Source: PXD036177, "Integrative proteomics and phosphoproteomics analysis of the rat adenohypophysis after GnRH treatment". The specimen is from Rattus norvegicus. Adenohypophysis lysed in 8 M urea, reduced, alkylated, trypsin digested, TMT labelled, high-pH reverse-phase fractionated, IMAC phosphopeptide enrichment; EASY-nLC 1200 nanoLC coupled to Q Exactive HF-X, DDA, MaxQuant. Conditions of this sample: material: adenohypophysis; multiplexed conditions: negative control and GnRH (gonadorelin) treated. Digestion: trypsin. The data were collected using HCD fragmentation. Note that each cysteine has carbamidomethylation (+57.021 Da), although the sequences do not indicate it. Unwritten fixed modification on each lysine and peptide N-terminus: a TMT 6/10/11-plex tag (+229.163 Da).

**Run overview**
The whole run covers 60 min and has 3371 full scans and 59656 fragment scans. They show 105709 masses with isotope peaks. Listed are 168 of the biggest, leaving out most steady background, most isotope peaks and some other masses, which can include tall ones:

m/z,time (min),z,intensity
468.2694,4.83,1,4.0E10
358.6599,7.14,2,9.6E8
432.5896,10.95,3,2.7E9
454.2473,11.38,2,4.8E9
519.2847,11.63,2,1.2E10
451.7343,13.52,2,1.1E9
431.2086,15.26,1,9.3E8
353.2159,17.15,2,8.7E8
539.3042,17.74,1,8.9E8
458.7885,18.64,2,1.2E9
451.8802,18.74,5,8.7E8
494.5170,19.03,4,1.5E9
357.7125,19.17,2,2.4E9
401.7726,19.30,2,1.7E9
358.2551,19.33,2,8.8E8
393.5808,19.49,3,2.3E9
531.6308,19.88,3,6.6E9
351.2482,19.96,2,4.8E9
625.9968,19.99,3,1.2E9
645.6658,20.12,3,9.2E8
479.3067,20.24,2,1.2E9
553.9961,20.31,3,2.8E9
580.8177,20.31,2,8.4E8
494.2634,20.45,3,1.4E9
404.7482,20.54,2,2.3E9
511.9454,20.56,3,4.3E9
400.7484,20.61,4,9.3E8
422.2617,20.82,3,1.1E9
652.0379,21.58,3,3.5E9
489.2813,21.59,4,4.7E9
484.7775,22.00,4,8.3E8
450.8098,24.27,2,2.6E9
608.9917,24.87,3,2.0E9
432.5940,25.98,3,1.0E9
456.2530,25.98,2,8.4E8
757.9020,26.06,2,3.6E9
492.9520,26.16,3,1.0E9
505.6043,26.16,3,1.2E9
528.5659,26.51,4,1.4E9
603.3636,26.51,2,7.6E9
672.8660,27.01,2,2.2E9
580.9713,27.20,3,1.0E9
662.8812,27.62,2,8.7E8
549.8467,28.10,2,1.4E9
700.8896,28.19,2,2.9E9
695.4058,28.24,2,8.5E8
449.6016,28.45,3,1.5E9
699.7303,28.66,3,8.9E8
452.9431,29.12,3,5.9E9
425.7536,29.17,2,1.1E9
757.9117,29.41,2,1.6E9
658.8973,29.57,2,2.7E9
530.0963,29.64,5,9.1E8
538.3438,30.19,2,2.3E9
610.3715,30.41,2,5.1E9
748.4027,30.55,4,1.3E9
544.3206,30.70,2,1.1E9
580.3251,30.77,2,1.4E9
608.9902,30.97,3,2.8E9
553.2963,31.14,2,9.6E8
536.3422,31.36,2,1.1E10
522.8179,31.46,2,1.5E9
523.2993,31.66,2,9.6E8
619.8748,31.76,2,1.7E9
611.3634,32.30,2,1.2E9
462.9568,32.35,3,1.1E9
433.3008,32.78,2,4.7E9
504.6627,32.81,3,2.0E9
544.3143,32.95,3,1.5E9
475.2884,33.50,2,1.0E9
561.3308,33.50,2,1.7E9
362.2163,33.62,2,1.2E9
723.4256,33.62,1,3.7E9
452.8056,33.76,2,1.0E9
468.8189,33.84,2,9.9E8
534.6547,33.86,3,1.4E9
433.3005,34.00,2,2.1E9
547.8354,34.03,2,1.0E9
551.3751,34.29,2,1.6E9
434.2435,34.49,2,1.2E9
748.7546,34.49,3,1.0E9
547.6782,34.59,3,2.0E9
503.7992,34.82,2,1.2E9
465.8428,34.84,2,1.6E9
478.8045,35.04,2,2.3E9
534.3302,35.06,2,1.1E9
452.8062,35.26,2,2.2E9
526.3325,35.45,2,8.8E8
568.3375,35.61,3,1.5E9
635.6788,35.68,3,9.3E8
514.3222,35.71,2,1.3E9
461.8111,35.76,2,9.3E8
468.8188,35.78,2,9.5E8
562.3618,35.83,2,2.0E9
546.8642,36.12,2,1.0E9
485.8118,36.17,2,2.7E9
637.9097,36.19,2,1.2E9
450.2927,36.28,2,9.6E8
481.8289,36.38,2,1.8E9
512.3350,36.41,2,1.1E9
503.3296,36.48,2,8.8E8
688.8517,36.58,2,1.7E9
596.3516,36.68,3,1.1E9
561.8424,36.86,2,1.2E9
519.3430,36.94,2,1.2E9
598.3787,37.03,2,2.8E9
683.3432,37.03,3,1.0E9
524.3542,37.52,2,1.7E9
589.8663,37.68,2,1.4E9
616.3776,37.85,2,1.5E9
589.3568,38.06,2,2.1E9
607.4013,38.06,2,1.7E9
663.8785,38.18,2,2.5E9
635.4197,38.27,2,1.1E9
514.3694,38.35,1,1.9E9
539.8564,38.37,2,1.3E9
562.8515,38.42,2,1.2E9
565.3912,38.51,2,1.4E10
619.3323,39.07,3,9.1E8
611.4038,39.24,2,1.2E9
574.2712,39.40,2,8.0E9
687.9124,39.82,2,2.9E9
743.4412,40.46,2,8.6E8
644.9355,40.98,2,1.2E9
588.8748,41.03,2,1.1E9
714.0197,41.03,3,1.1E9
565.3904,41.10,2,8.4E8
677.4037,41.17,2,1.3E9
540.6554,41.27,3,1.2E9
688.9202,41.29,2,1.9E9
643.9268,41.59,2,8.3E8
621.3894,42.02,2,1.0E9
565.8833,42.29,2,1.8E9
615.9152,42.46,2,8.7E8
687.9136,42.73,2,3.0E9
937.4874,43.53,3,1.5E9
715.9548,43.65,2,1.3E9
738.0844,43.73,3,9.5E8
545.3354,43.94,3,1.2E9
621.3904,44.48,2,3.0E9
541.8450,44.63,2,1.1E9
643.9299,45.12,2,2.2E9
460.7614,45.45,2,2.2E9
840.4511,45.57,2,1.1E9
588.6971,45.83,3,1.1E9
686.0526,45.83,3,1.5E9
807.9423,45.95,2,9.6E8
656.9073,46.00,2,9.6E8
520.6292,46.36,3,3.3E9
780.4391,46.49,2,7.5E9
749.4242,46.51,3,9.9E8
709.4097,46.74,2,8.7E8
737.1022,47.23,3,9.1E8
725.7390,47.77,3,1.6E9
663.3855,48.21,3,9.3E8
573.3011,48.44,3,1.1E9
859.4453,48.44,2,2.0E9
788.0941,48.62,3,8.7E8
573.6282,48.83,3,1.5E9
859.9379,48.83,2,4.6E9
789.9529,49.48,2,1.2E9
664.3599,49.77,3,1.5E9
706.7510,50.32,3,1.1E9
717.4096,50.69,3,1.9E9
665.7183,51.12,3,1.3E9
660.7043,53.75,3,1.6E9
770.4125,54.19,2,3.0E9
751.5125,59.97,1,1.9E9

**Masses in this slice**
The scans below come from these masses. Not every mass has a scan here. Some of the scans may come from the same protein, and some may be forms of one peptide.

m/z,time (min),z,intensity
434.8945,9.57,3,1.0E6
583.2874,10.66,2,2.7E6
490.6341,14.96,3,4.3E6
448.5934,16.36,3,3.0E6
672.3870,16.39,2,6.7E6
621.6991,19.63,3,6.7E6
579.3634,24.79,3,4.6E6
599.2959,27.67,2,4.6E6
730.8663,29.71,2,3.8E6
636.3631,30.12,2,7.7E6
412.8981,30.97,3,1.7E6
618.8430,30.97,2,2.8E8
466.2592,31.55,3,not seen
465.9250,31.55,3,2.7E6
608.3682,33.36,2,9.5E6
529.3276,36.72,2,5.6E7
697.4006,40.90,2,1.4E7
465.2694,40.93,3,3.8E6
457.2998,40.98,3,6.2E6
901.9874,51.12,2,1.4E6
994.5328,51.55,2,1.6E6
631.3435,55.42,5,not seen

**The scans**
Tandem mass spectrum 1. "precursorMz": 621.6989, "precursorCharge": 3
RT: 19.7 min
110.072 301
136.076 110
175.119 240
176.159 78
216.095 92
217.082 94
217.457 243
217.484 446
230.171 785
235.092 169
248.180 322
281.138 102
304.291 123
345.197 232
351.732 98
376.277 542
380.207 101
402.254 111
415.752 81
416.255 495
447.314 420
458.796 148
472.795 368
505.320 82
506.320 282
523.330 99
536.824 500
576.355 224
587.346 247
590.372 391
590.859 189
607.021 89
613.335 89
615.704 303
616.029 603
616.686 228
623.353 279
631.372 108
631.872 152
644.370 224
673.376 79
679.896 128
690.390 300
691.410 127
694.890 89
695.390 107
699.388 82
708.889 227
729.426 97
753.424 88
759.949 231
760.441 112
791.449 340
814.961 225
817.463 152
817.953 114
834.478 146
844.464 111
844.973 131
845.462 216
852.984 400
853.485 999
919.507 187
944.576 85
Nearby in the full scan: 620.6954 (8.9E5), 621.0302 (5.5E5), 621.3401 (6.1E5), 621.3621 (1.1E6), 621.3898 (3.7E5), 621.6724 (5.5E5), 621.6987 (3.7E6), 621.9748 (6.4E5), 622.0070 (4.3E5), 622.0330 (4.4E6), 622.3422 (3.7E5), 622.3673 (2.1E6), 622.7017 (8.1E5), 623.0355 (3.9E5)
Fragment assignments: 376.277 (y1 +K), 447.314 (y2 +A), 576.355 (y3 +E), 690.390 (y4 +N), 791.449 (y5 +T), 919.507 (y6 +Q), 759.949 (y9++ +KEI), 345.197 (b1 +D), 351.732 (b2++ +K), 416.255 (b3++ +E), 944.576 (b4 +I), 472.795 (b4++), 536.824 (b5++ +Q), 587.346 (b6++ +T), 644.370 (b7++ +N), 708.889 (b8++ +E), 673.376 (y4-NH3), 616.029 (prec-NH3+++), 230.171 (tag ion)
Proposed sequence: DKEIQTNEAK
ID confidence: secure, 99%

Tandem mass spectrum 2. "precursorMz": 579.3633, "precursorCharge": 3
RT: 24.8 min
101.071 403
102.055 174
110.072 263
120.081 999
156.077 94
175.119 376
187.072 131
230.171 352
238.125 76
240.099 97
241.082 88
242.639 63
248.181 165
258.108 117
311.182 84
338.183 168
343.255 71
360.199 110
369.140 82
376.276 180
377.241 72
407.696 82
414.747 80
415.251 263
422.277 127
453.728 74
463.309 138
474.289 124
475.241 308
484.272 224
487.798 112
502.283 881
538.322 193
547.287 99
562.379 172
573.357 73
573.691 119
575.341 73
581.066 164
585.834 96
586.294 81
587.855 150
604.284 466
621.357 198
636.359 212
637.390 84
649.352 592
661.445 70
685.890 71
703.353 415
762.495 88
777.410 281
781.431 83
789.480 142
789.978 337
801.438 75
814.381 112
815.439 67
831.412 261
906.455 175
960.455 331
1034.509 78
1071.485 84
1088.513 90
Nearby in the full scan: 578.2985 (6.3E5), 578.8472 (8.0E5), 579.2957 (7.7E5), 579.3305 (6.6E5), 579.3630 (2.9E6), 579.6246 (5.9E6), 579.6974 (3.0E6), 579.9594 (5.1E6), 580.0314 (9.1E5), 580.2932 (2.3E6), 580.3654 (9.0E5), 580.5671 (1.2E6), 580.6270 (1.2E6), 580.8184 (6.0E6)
Fragment assignments: 376.276 (y1 +K), 463.309 (y2 +S), 562.379 (y3 +V), 661.445 (y4 +V), 762.495 (y5 +T), 422.277 (b3++ +KQQ), 487.798 (b4++ +M), 538.322 (b5++ +T), 587.855 (b6++ +V), 637.390 (b7++ +V), 573.357 (prec-H2O+++), 573.691 (prec-NH3+++), 101.071 (immonium Q), 230.171 (tag ion)
Proposed sequence: KQQMTVVSK
ID confidence: probable, 90%

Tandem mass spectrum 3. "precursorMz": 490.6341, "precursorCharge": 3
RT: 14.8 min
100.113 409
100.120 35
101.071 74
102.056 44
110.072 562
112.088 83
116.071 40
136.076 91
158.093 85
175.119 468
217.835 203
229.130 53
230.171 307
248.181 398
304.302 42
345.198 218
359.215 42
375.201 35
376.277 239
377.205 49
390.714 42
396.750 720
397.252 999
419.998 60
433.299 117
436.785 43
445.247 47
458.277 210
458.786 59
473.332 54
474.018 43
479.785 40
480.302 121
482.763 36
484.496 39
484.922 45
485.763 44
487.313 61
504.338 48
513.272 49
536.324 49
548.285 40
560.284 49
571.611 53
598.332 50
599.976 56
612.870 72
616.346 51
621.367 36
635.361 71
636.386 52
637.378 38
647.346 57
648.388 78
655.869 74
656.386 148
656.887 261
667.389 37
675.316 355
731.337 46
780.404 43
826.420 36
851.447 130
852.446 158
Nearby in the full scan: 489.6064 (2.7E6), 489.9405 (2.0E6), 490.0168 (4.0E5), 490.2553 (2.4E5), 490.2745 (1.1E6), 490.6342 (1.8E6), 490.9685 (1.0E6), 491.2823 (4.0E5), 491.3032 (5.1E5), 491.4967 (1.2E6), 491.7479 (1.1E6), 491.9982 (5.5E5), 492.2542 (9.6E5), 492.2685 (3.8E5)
Fragment assignments: 175.119 (y1 +R), 598.332 (y6), 436.785 (b4++), 480.302 (b5++ +S), 612.870 (b8++ +PPA), 648.388 (b9++ +A), 158.093 (y1-NH3), 229.130 (y2-NH3), 102.056 (immonium E), 112.088 (immonium R-NH3), 230.171 (tag ion)
Proposed sequence: GKVESPPAAR
ID confidence: probable, 90%

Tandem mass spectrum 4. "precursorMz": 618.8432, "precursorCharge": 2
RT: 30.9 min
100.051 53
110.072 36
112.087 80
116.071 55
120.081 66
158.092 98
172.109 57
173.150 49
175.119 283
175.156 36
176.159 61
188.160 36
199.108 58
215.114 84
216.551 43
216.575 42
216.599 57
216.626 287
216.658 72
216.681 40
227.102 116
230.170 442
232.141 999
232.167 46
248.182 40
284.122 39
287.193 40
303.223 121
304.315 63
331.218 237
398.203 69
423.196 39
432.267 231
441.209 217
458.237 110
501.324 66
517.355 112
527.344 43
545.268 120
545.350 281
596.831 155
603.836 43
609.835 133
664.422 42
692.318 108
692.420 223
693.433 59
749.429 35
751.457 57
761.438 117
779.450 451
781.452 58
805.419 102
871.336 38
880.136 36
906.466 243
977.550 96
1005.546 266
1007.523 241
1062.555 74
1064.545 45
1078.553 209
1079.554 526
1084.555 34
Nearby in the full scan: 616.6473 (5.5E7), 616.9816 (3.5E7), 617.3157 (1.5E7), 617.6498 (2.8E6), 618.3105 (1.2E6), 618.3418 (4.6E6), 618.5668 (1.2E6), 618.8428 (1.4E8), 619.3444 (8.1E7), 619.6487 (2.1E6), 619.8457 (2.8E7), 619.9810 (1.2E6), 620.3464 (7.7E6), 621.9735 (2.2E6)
Fragment assignments: 175.119 (y1 +R), 232.141 (y2 +G), 458.237 (y4 +PE), 545.268 (y5 +S), 805.419 (y7 +IF), 906.466 (y8 +T), 331.218 (b1 +T), 432.267 (b2 +T), 545.350 (b3 +I), 692.420 (b4 +F), 779.450 (b5 +S), 1005.546 (b7 +PE), 158.092 (y1-NH3), 215.114 (y2-NH3), 441.209 (y4-NH3), 527.344 (b3-H2O), 761.438 (b5-H2O), 303.223 (a1), 517.355 (a3), 664.422 (a4), 751.457 (a5), 977.550 (a7), 609.835 (prec-H2O++), 199.108 (internal-PE-CO), 227.102 (internal-PE), 284.122 (internal-PEG), 112.087 (immonium R-NH3), 120.081 (immonium F), 230.170 (tag ion)
Proposed sequence: TTIFSPEGR
ID confidence: secure, 99%

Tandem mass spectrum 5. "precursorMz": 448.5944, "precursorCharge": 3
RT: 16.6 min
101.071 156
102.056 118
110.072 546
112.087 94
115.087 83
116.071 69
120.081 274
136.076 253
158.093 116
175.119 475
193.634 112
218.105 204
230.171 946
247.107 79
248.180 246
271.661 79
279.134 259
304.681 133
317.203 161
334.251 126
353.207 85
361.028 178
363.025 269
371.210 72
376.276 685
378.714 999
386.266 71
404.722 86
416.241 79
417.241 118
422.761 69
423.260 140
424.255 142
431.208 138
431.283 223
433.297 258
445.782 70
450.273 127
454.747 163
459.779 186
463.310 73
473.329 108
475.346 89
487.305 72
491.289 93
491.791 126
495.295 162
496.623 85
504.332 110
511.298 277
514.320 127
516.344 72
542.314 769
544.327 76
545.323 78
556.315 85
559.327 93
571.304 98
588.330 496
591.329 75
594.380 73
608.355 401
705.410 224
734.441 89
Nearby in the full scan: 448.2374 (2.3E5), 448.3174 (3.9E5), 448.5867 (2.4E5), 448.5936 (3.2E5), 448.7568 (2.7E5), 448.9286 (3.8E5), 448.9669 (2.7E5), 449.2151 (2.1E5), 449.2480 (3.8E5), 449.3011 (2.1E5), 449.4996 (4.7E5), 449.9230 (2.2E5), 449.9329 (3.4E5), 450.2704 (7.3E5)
Fragment assignments: 175.119 (y1 +R), 511.298 (y5), 608.355 (y6 +P), 304.681 (y6++), 705.410 (y7 +P), 353.207 (y7++), 317.203 (b1 +S), 542.314 (b3 +PQ), 158.093 (y1-NH3), 591.329 (y6-NH3), 386.266 (a2), 514.320 (a3), 101.071 (immonium Q), 112.087 (immonium R-NH3), 230.171 (tag ion)
Proposed sequence: SPQPPPPAPAR
ID confidence: secure, 99%

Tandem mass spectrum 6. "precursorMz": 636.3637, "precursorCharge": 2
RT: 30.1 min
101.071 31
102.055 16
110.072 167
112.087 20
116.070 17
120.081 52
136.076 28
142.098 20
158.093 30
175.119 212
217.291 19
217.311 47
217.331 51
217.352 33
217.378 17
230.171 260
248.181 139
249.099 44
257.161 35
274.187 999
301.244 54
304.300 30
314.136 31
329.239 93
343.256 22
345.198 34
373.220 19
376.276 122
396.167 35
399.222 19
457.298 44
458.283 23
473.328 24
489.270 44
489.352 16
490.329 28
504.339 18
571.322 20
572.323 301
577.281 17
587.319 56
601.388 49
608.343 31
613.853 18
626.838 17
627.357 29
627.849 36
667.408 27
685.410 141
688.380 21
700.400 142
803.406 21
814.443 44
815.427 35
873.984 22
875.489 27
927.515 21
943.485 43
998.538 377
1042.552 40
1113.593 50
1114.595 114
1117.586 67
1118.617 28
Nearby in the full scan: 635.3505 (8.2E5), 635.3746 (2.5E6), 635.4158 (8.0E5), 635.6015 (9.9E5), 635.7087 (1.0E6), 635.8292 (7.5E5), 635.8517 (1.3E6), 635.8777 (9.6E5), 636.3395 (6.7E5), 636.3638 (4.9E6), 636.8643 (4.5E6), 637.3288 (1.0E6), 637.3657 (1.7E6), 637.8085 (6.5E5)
Fragment assignments: 175.119 (y1 +R), 274.187 (y2 +V), 587.319 (y5 +PTD), 700.400 (y6 +L), 815.427 (y7 +D), 943.485 (y8 +Q), 329.239 (b1 +V), 457.298 (b2 +Q), 572.323 (b3 +D), 685.410 (b4 +L), 998.538 (b7 +PTD), 158.093 (y1-NH3), 257.161 (y2-NH3), 301.244 (a1), 627.357 (prec-H2O++), 627.849 (prec-NH3++), 314.136 (internal-PTD), 101.071 (immonium Q), 112.087 (immonium R-NH3), 230.171 (tag ion)
Proposed sequence: VQDLPTDVR
ID confidence: secure, 99%

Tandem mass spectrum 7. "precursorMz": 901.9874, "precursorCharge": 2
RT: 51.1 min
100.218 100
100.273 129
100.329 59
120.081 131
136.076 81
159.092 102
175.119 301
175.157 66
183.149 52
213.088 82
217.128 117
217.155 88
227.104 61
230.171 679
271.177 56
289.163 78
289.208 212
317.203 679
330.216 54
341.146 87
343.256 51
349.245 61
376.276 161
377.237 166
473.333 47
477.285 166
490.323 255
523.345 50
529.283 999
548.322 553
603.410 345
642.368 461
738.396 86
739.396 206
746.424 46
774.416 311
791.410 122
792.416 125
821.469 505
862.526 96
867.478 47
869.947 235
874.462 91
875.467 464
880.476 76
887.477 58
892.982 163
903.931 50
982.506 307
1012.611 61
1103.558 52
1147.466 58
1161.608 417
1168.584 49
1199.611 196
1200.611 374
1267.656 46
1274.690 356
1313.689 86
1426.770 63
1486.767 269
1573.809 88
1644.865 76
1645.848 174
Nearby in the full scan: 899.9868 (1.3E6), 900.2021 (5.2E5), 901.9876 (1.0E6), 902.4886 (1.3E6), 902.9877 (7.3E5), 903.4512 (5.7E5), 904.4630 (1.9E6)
Fragment assignments: 175.119 (y1 +R), 821.469 (y6), 1161.608 (y9 +PQD), 1274.690 (y10 +I), 1486.767 (y12 +PD), 317.203 (b1 +S), 529.283 (b3 +PD), 642.368 (b4 +I), 867.478 (b6 +PQ), 982.506 (b7 +D), 1168.584 (b8 +W), 1267.656 (b9 +V), 271.177 (y2-NH3), 289.208 (a1), 892.982 (prec-H2O++), 213.088 (internal-PD), 341.146 (internal-PQD), 120.081 (immonium F), 159.092 (immonium W), 230.171 (tag ion)
Proposed sequence: SPDIPQDWVTFLR
ID confidence: secure, 99%

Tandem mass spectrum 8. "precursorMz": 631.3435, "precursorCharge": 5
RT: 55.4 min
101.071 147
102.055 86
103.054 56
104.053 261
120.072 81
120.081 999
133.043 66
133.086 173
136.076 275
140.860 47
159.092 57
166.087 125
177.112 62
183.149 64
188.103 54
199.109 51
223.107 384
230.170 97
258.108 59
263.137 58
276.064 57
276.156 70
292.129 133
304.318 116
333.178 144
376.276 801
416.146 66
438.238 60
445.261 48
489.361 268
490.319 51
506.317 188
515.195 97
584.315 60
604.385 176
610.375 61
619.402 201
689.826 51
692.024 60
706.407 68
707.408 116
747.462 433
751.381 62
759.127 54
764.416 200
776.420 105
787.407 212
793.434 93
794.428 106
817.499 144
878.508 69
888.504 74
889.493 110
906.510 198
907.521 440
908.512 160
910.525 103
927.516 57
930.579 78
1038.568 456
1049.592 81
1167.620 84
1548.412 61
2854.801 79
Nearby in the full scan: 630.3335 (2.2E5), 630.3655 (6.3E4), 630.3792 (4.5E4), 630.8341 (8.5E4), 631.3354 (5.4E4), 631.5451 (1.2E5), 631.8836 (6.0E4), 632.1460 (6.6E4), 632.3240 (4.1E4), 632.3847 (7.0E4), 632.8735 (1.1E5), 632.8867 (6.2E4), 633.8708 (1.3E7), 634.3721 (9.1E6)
Fragment assignments: 376.276 (y1 +K), 489.361 (y2 +I), 604.385 (y3 +D), 764.416 (y4 +C), 1049.592 (y7 +TAL), 506.317 (b2 +YL), 619.402 (b3 +L), 747.462 (b4 +Q), 910.525 (b5 +Y), 1038.568 (b6 +Q), 1167.620 (b7 +E), 515.195 (internal-PCEQ), 101.071 (immonium Q), 102.055 (immonium E), 133.043 (immonium C(cam)), 136.076 (immonium Y), 230.170 (tag ion)
Proposed sequence: YLLQYQEPIPCEQLVTALCDIK
ID confidence: secure, 99%

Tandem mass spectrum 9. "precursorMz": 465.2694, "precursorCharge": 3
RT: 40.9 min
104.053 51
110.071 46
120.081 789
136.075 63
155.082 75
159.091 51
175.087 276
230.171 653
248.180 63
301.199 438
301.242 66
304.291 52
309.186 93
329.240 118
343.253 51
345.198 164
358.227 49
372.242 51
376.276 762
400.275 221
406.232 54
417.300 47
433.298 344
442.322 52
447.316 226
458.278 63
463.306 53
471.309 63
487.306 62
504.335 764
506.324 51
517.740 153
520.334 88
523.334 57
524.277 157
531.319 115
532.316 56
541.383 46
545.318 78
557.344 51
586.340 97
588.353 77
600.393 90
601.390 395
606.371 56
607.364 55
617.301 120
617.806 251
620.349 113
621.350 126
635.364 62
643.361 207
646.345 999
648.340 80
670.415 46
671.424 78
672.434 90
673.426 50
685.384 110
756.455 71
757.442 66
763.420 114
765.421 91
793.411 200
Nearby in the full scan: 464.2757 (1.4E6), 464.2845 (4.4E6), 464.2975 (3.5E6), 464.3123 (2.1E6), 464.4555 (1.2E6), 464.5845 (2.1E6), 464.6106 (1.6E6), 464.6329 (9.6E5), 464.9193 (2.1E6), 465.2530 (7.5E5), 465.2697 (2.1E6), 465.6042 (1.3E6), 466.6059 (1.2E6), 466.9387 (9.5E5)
Fragment assignments: 376.276 (y1 +K), 447.316 (y2 +A), 504.335 (y3 +G), 601.390 (y4 +P), 301.199 (y4++), 329.240 (b1 +V), 400.275 (b2 +A), 531.319 (b3 +M), 646.345 (b4 +D), 793.411 (b5 +F), 487.306 (y3-NH3), 524.277 (y8-H2O++), 301.242 (a1), 765.421 (a5), 155.082 (internal-PG), 104.053 (immonium M), 120.081 (immonium F), 230.171 (tag ion)
Proposed sequence: VAMDFPGAK
ID confidence: secure, 99%

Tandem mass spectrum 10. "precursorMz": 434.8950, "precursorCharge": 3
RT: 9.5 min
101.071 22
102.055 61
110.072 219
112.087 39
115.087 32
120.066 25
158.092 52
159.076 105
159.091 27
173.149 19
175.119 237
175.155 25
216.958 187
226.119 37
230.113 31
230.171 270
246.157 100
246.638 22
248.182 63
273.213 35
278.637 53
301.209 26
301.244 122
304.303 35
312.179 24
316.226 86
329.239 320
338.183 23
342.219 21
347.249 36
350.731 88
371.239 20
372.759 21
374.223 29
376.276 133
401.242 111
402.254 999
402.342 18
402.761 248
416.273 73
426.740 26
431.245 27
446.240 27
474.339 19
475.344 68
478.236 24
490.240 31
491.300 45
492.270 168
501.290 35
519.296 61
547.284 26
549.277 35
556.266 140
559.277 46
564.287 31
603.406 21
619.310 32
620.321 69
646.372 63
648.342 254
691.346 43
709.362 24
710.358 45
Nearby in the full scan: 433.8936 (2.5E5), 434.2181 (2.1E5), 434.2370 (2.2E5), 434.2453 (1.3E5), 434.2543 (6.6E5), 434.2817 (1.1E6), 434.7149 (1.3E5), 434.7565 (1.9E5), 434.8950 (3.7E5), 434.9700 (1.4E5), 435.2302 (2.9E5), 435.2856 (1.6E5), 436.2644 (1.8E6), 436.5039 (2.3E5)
Fragment assignments: 175.119 (y1 +R), 312.179 (y2 +H), 230.113 (y3++ +M[Oxidation]), 556.266 (y4 +P), 278.637 (y4++), 519.296 (b3 +TTS), 648.342 (b4 +E), 158.092 (y1-NH3), 492.270 (y4-CH4SO), 246.638 (y4-CH4SO++), 501.290 (b3-H2O), 491.300 (a3), 102.055 (immonium E), 110.072 (immonium H), 112.087 (immonium R-NH3), 230.171 (tag ion)
Proposed sequence: TTSEVPM[Oxidation]HR
ID confidence: secure, 99%

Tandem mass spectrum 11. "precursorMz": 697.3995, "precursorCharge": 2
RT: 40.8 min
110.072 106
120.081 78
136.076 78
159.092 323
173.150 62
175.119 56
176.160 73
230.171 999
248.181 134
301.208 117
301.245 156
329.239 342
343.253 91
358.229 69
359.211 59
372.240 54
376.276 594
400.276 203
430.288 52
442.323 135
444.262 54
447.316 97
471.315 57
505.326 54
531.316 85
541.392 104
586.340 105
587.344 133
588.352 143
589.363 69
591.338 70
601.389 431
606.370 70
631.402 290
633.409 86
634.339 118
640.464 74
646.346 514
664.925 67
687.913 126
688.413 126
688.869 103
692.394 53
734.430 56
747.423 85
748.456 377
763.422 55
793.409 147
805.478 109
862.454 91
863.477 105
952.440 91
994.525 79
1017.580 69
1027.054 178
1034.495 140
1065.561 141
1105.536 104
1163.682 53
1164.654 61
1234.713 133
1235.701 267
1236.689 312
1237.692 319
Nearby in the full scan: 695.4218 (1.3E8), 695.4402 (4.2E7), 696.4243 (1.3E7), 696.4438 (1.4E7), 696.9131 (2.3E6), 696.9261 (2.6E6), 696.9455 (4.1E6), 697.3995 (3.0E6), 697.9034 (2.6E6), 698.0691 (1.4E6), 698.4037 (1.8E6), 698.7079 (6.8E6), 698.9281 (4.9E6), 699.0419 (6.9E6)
The same neutral mass as scan 9, at another charge and at about the same time. Shared peaks include that scan's b1, b2, b3, b4, b5, y1, y2 and y4.
Fragment assignments: 376.276 (y1 +K), 447.316 (y2 +A), 601.389 (y4 +PG), 748.456 (y5 +F), 863.477 (y6 +D), 994.525 (y7 +M), 1065.561 (y8 +A), 329.239 (b1 +V), 400.276 (b2 +A), 531.316 (b3 +M), 646.346 (b4 +D), 793.409 (b5 +F), 430.288 (y2-NH3), 301.245 (a1), 120.081 (immonium F), 230.171 (tag ion)
Proposed sequence: VAMDFPGAK
ID confidence: secure, 99%

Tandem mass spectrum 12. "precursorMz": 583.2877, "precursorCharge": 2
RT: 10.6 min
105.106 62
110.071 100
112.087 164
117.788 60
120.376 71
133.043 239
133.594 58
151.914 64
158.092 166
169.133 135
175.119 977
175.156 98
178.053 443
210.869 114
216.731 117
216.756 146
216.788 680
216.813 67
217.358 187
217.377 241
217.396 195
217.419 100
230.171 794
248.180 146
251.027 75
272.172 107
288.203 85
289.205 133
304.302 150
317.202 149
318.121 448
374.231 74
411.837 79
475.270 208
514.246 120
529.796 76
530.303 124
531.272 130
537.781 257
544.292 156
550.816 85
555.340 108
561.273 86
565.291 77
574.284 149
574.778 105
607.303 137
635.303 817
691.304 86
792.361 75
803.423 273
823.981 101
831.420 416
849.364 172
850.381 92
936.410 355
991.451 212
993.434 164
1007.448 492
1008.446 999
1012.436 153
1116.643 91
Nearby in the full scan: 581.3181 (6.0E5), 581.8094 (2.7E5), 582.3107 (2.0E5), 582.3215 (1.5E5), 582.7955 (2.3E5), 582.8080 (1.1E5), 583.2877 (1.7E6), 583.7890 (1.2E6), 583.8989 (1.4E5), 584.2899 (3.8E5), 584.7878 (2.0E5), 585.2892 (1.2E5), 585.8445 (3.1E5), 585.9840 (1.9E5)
Fragment assignments: 175.119 (y1 +R), 531.272 (y4 +PVC), 691.304 (y5 +C), 792.361 (y6 +T), 849.364 (y7 +G), 317.202 (b1 +S), 374.231 (b2 +G), 475.270 (b3 +T), 635.303 (b4 +C), 831.420 (b6 +PV), 991.451 (b7 +C), 158.092 (y1-NH3), 318.121 (y2-NH3), 514.246 (y4-NH3), 289.205 (a1), 574.284 (prec-H2O++), 574.778 (prec-NH3++), 112.087 (immonium R-NH3), 133.043 (immonium C(cam)), 230.171 (tag ion)
Proposed sequence: SGTCPVCR
ID confidence: secure, 99%

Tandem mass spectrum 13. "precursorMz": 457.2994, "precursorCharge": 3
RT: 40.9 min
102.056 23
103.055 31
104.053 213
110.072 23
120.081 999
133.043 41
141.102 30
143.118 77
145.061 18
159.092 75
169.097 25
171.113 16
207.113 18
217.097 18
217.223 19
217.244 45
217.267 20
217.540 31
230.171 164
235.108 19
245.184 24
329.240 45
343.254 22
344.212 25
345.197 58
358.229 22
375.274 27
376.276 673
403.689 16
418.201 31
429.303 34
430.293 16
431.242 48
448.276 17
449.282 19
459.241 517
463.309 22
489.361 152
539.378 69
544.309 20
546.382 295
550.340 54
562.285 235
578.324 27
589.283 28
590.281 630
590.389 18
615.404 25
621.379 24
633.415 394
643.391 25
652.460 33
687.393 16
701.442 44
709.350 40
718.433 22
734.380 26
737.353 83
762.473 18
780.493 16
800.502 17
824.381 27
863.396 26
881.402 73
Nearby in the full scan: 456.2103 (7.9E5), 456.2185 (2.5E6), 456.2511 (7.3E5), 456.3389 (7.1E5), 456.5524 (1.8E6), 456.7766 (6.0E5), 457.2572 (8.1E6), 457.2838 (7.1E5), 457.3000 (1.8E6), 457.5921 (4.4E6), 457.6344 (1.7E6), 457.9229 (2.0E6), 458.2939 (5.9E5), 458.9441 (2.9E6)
Fragment assignments: 376.276 (y1 +K), 463.309 (y2 +S), 550.340 (y3 +S), 621.379 (y4 +A), 718.433 (y5 +P), 329.240 (b1 +V), 539.378 (b3 +PL), 652.460 (b4 +I), 230.171 (tag ion)
Proposed sequence: VPLIPASSK
ID confidence: secure, 99%

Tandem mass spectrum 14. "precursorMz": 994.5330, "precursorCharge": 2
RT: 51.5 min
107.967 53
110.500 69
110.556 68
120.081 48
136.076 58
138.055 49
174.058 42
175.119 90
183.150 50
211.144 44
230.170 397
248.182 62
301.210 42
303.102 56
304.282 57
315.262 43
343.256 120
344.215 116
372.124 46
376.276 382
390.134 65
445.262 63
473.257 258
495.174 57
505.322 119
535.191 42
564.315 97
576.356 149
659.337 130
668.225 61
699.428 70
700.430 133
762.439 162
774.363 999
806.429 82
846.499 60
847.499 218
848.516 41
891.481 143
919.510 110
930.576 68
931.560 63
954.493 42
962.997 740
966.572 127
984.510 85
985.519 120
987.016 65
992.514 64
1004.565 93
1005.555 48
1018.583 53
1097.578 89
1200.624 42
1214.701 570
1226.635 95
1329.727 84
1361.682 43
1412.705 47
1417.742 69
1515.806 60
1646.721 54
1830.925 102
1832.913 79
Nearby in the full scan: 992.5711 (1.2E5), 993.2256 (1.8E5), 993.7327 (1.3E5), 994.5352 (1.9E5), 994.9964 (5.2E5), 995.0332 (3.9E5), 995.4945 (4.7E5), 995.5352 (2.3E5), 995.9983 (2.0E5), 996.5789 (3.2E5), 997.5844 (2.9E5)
Fragment assignments: 376.276 (y1 +K), 505.322 (y2 +E), 576.356 (y3 +A), 762.439 (y4 +W), 891.481 (y5 +E), 1004.565 (y6 +I), 1214.701 (y8 +PI), 1329.727 (y9 +D), 1515.806 (y10 +W), 344.215 (b1 +N), 473.257 (b2 +E), 659.337 (b3 +W), 774.363 (b4 +D), 984.510 (b6 +PI), 1097.578 (b7 +I), 1226.635 (b8 +E), 1412.705 (b9 +W), 445.262 (a2), 985.519 (prec-H2O++), 183.150 (internal-PI-CO), 211.144 (internal-PI), 230.170 (tag ion)
Proposed sequence: NEWDPIIEWAEK
ID confidence: secure, 99%

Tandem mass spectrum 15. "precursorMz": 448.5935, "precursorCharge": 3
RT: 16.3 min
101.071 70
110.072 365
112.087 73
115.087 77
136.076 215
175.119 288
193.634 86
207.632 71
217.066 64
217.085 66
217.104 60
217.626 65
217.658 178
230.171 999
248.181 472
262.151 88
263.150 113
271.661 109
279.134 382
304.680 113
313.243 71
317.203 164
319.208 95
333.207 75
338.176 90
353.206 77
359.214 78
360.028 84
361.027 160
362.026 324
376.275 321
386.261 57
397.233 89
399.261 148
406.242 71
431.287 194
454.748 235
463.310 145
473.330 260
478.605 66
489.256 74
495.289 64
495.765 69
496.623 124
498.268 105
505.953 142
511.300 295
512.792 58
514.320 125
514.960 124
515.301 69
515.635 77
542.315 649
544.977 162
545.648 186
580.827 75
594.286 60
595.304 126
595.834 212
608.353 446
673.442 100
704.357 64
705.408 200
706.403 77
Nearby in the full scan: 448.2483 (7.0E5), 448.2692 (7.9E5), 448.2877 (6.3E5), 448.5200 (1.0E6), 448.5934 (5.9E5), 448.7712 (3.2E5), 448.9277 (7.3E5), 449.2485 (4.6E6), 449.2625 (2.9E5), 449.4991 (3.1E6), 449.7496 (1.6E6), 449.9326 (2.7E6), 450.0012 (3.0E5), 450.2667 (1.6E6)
The same precursor as scan 5 and at about the same time. Shared peaks include that scan's b1, b3, y1, y5, y6, y6++, y7 and y7++.
Fragment assignments: 175.119 (y1 +R), 511.300 (y5), 608.353 (y6 +P), 304.680 (y6++), 705.408 (y7 +P), 353.206 (y7++), 317.203 (b1 +S), 542.315 (b3 +PQ), 386.261 (a2), 514.320 (a3), 101.071 (immonium Q), 112.087 (immonium R-NH3), 230.171 (tag ion)
Proposed sequence: SPQPPPPAPAR
ID confidence: secure, 99%

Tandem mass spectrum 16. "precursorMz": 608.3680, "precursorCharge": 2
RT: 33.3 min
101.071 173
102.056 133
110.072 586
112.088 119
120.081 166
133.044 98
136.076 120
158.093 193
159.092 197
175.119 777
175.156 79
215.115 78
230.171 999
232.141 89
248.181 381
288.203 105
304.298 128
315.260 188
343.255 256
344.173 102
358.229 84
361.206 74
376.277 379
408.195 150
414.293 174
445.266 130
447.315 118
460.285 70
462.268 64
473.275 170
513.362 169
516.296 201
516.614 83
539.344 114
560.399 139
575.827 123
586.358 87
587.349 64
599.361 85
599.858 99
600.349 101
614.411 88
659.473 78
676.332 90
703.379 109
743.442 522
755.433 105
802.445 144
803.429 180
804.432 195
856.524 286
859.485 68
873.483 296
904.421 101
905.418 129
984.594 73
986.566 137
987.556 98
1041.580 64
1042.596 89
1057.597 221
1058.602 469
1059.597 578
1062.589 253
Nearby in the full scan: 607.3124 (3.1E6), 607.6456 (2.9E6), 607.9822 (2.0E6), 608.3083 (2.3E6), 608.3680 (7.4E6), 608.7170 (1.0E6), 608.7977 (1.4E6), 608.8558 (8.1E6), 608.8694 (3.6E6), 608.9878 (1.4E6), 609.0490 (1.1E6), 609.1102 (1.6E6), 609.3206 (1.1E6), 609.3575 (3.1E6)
Fragment assignments: 175.119 (y1 +R), 232.141 (y2 +G), 703.379 (y6), 802.445 (y7 +V), 873.483 (y8 +A), 343.255 (b1 +L), 414.293 (b2 +A), 513.362 (b3 +V), 614.411 (b4 +T), 743.442 (b5 +E), 856.524 (b6 +L), 984.594 (b7 +Q), 158.093 (y1-NH3), 215.115 (y2-NH3), 315.260 (a1), 599.361 (prec-H2O++), 599.858 (prec-NH3++), 101.071 (immonium Q), 102.056 (immonium E), 112.088 (immonium R-NH3), 230.171 (tag ion)
Proposed sequence: LAVTELQGR
ID confidence: secure, 99%

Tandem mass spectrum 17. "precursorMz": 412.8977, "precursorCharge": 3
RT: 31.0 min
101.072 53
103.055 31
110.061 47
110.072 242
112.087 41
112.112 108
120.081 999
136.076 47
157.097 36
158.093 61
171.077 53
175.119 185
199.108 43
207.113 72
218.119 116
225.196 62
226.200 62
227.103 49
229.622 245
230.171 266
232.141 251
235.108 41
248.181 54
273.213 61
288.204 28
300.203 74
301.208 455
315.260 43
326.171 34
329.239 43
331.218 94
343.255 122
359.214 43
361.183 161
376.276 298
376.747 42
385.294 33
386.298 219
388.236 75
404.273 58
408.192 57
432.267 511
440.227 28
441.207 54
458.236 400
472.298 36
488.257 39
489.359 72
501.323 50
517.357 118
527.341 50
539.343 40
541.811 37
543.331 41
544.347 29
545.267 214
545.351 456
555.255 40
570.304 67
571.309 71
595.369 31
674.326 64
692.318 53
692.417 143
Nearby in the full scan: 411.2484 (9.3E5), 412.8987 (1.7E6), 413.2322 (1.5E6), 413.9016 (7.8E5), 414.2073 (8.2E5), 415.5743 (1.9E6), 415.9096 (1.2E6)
The same neutral mass as scan 4, at another charge and at about the same time. Shared peaks include that scan's b1, b2, b3, b4, y1, y2, y4 and y5.
Fragment assignments: 175.119 (y1 +R), 232.141 (y2 +G), 361.183 (y3 +E), 458.236 (y4 +P), 229.622 (y4++), 545.267 (y5 +S), 331.218 (b1 +T), 432.267 (b2 +T), 545.351 (b3 +I), 692.417 (b4 +F), 158.093 (y1-NH3), 440.227 (y4-H2O), 441.207 (y4-NH3), 674.326 (y6-H2O), 527.341 (b3-H2O), 404.273 (a2), 517.357 (a3), 199.108 (internal-PE-CO), 207.113 (internal-FS-CO), 227.103 (internal-PE), 235.108 (internal-FS), 112.087 (immonium R-NH3), 120.081 (immonium F), 230.171 (tag ion)
Proposed sequence: TTIFSPEGR
ID confidence: secure, 99%

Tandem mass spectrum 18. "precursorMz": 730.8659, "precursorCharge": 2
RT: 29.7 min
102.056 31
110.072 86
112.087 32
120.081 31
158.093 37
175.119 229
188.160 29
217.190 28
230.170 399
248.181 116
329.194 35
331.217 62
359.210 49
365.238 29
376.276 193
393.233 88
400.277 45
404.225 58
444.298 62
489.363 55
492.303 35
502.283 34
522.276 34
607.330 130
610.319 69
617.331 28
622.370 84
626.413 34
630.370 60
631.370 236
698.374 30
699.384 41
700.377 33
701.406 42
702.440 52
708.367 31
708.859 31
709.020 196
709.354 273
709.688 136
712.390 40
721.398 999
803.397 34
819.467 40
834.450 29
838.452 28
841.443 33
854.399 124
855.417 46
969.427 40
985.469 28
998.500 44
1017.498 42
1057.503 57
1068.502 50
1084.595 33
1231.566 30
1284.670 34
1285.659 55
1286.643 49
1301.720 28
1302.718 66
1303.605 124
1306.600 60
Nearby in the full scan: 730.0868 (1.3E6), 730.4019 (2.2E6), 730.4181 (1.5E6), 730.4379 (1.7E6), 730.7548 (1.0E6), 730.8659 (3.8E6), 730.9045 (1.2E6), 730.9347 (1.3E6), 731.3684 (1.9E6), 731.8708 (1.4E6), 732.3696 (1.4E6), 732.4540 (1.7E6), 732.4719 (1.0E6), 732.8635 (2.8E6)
Fragment assignments: 175.119 (y1 +R), 404.225 (y3 +TQ), 854.399 (y7), 969.427 (y8 +D), 1068.502 (y9 +V), 393.233 (b1 +Y), 492.303 (b2 +V), 607.330 (b3 +D), 1057.503 (b7), 158.093 (y1-NH3), 365.238 (a1), 102.056 (immonium E), 112.087 (immonium R-NH3), 120.081 (immonium F), 230.170 (tag ion)
Proposed sequence: YVDFSSETQR
ID confidence: secure, 99%

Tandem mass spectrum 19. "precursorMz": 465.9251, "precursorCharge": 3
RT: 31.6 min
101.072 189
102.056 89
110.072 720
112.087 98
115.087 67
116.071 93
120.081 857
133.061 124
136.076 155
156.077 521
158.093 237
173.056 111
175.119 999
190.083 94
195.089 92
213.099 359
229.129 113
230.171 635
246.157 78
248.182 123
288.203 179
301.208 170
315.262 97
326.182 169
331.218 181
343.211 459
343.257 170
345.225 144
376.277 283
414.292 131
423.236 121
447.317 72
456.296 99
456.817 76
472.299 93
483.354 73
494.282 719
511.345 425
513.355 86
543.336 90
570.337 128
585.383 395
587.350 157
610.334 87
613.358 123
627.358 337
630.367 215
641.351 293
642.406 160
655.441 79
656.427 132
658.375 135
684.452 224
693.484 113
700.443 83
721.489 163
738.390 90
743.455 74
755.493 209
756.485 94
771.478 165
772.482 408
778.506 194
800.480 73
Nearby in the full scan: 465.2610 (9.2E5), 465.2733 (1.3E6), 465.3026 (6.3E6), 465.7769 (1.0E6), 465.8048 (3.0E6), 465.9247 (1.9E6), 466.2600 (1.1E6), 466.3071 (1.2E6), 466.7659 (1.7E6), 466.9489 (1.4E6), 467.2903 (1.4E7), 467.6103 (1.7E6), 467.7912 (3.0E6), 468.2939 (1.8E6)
Fragment assignments: 175.119 (y1 +R), 246.157 (y2 +A), 343.211 (y3 +P), 456.296 (y4 +L), 570.337 (y5 +N), 627.358 (y6 +G), 331.218 (b1 +T), 494.282 (b2 +Y), 641.351 (b3 +F), 158.093 (y1-NH3), 229.129 (y2-NH3), 326.182 (y3-NH3), 610.334 (y6-NH3), 738.390 (y7-NH3), 613.358 (a3), 101.072 (immonium Q), 112.087 (immonium R-NH3), 120.081 (immonium F), 136.076 (immonium Y), 230.171 (tag ion)
Proposed sequence: TYFQGNLPAR
ID confidence: secure, 99%

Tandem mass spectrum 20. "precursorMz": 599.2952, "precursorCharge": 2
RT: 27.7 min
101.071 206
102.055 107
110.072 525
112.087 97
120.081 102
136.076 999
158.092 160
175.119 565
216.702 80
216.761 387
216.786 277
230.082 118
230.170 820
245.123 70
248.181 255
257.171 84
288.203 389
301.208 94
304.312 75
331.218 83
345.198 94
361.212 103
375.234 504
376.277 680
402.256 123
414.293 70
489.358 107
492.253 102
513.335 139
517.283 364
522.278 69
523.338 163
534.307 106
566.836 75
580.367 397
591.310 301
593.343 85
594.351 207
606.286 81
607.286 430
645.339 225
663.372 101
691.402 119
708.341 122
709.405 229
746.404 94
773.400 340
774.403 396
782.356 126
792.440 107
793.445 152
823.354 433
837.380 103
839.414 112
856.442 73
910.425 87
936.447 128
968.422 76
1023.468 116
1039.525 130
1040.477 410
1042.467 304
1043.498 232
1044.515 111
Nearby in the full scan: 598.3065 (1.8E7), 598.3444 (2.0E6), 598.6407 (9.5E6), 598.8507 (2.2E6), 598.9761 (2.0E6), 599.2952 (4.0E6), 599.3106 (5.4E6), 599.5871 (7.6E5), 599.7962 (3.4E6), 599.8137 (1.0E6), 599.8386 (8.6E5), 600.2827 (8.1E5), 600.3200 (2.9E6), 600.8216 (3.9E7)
Fragment assignments: 175.119 (y1 +R), 375.234 (y3 +LS), 591.310 (y5 +TD), 837.380 (y7 +MN[Deamidated]), 361.212 (b1 +M), 492.253 (b2 +M), 607.286 (b3 +N[Deamidated]), 823.354 (b5 +TD), 936.447 (b6 +L), 1023.468 (b7 +S), 158.092 (y1-NH3), 245.123 (y2-NH3), 112.087 (immonium R-NH3), 230.170 (tag ion)
Proposed sequence: MMN[Deamidated]TDLSR
ID confidence: secure, 99%

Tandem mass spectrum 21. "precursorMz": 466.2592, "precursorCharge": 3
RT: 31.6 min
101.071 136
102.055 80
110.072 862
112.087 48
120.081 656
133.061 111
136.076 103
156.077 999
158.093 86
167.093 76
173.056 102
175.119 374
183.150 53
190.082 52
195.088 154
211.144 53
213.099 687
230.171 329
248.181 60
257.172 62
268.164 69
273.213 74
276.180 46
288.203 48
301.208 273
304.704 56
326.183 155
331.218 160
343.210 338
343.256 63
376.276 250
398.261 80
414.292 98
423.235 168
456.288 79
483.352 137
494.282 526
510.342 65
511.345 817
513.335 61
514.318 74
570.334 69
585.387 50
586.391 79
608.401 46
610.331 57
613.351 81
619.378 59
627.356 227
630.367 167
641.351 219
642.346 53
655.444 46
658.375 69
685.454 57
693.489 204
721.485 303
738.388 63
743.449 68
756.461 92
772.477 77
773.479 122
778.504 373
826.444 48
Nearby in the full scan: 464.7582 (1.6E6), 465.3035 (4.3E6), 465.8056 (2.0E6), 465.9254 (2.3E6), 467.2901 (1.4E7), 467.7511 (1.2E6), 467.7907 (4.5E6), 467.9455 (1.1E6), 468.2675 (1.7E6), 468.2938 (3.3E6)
Fragment assignments: 175.119 (y1 +R), 343.210 (y3 +PA), 456.288 (y4 +L), 570.334 (y5 +N), 627.356 (y6 +G), 331.218 (b1 +T), 494.282 (b2 +Y), 641.351 (b3 +F), 826.444 (b5 +QG), 158.093 (y1-NH3), 326.183 (y3-NH3), 610.331 (y6-NH3), 738.388 (y7-NH3), 613.351 (a3), 101.071 (immonium Q), 112.087 (immonium R-NH3), 120.081 (immonium F), 136.076 (immonium Y), 230.171 (tag ion)
Proposed sequence: TYFQGNLPAR selected as M+1
ID confidence: secure, 99%

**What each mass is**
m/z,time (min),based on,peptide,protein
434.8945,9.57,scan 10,TTSEVPM[Oxidation]HR,Pja1
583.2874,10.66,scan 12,SGTCPVCR,Pja1
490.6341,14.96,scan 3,GKVESPPAAR,Pja1
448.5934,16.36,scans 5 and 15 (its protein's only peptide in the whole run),SPQPPPPAPAR,Vgf (rests on one peptide)
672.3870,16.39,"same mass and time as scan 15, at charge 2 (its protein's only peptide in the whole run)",SPQPPPPAPAR,Vgf (rests on one peptide)
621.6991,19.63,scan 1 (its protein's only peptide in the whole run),DKEIQTNEAK,Atg16l1 (rests on one peptide)
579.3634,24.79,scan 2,KQQMTVVSK,Amt
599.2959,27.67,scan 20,MMN[Deamidated]TDLSR,Rpl4
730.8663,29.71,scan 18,YVDFSSETQR,Rnpc3
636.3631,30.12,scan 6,VQDLPTDVR,Pex6
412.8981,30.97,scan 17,TTIFSPEGR,Psma4
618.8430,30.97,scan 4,TTIFSPEGR,Psma4
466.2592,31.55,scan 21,TYFQGNLPAR selected as M+1,Rida
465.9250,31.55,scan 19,TYFQGNLPAR,Rida
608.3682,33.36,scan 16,LAVTELQGR,Pex6
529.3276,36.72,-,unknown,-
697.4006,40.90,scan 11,VAMDFPGAK,Amt
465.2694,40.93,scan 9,VAMDFPGAK,Amt
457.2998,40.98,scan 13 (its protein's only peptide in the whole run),VPLIPASSK,Cc2d1a (rests on one peptide)
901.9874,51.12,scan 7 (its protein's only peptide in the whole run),SPDIPQDWVTFLR,Tmem219 (rests on one peptide)
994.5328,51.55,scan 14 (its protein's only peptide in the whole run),NEWDPIIEWAEK,Atpaf2 (rests on one peptide)
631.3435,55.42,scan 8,YLLQYQEPIPCEQLVTALCDIK,Psma4

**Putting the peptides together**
- Scans 2, 9 and 11: 2 peptides of Aminomethyltransferase (Amt, Q5XI85). These scans cover residues 298-306 and 383-391 of its 403 residues.
- Scans 3, 10 and 12: 3 peptides of RING-type E3 ubiquitin transferase (Pja1, A0A8I6AEG5). These scans cover residues 50-58, 170-179 and 609-616 of its 623 residues.
- Scans 4, 8 and 17: 2 peptides of Proteasome subunit alpha type-4 (Psma4, P21670). These scans cover residues 9-17 and 97-118 of its 261 residues.
- Scans 6 and 16: 2 peptides of Peroxisomal ATPase PEX6 (Pex6, P54777). These scans cover residues 155-163 and 576-584 of its 978 residues.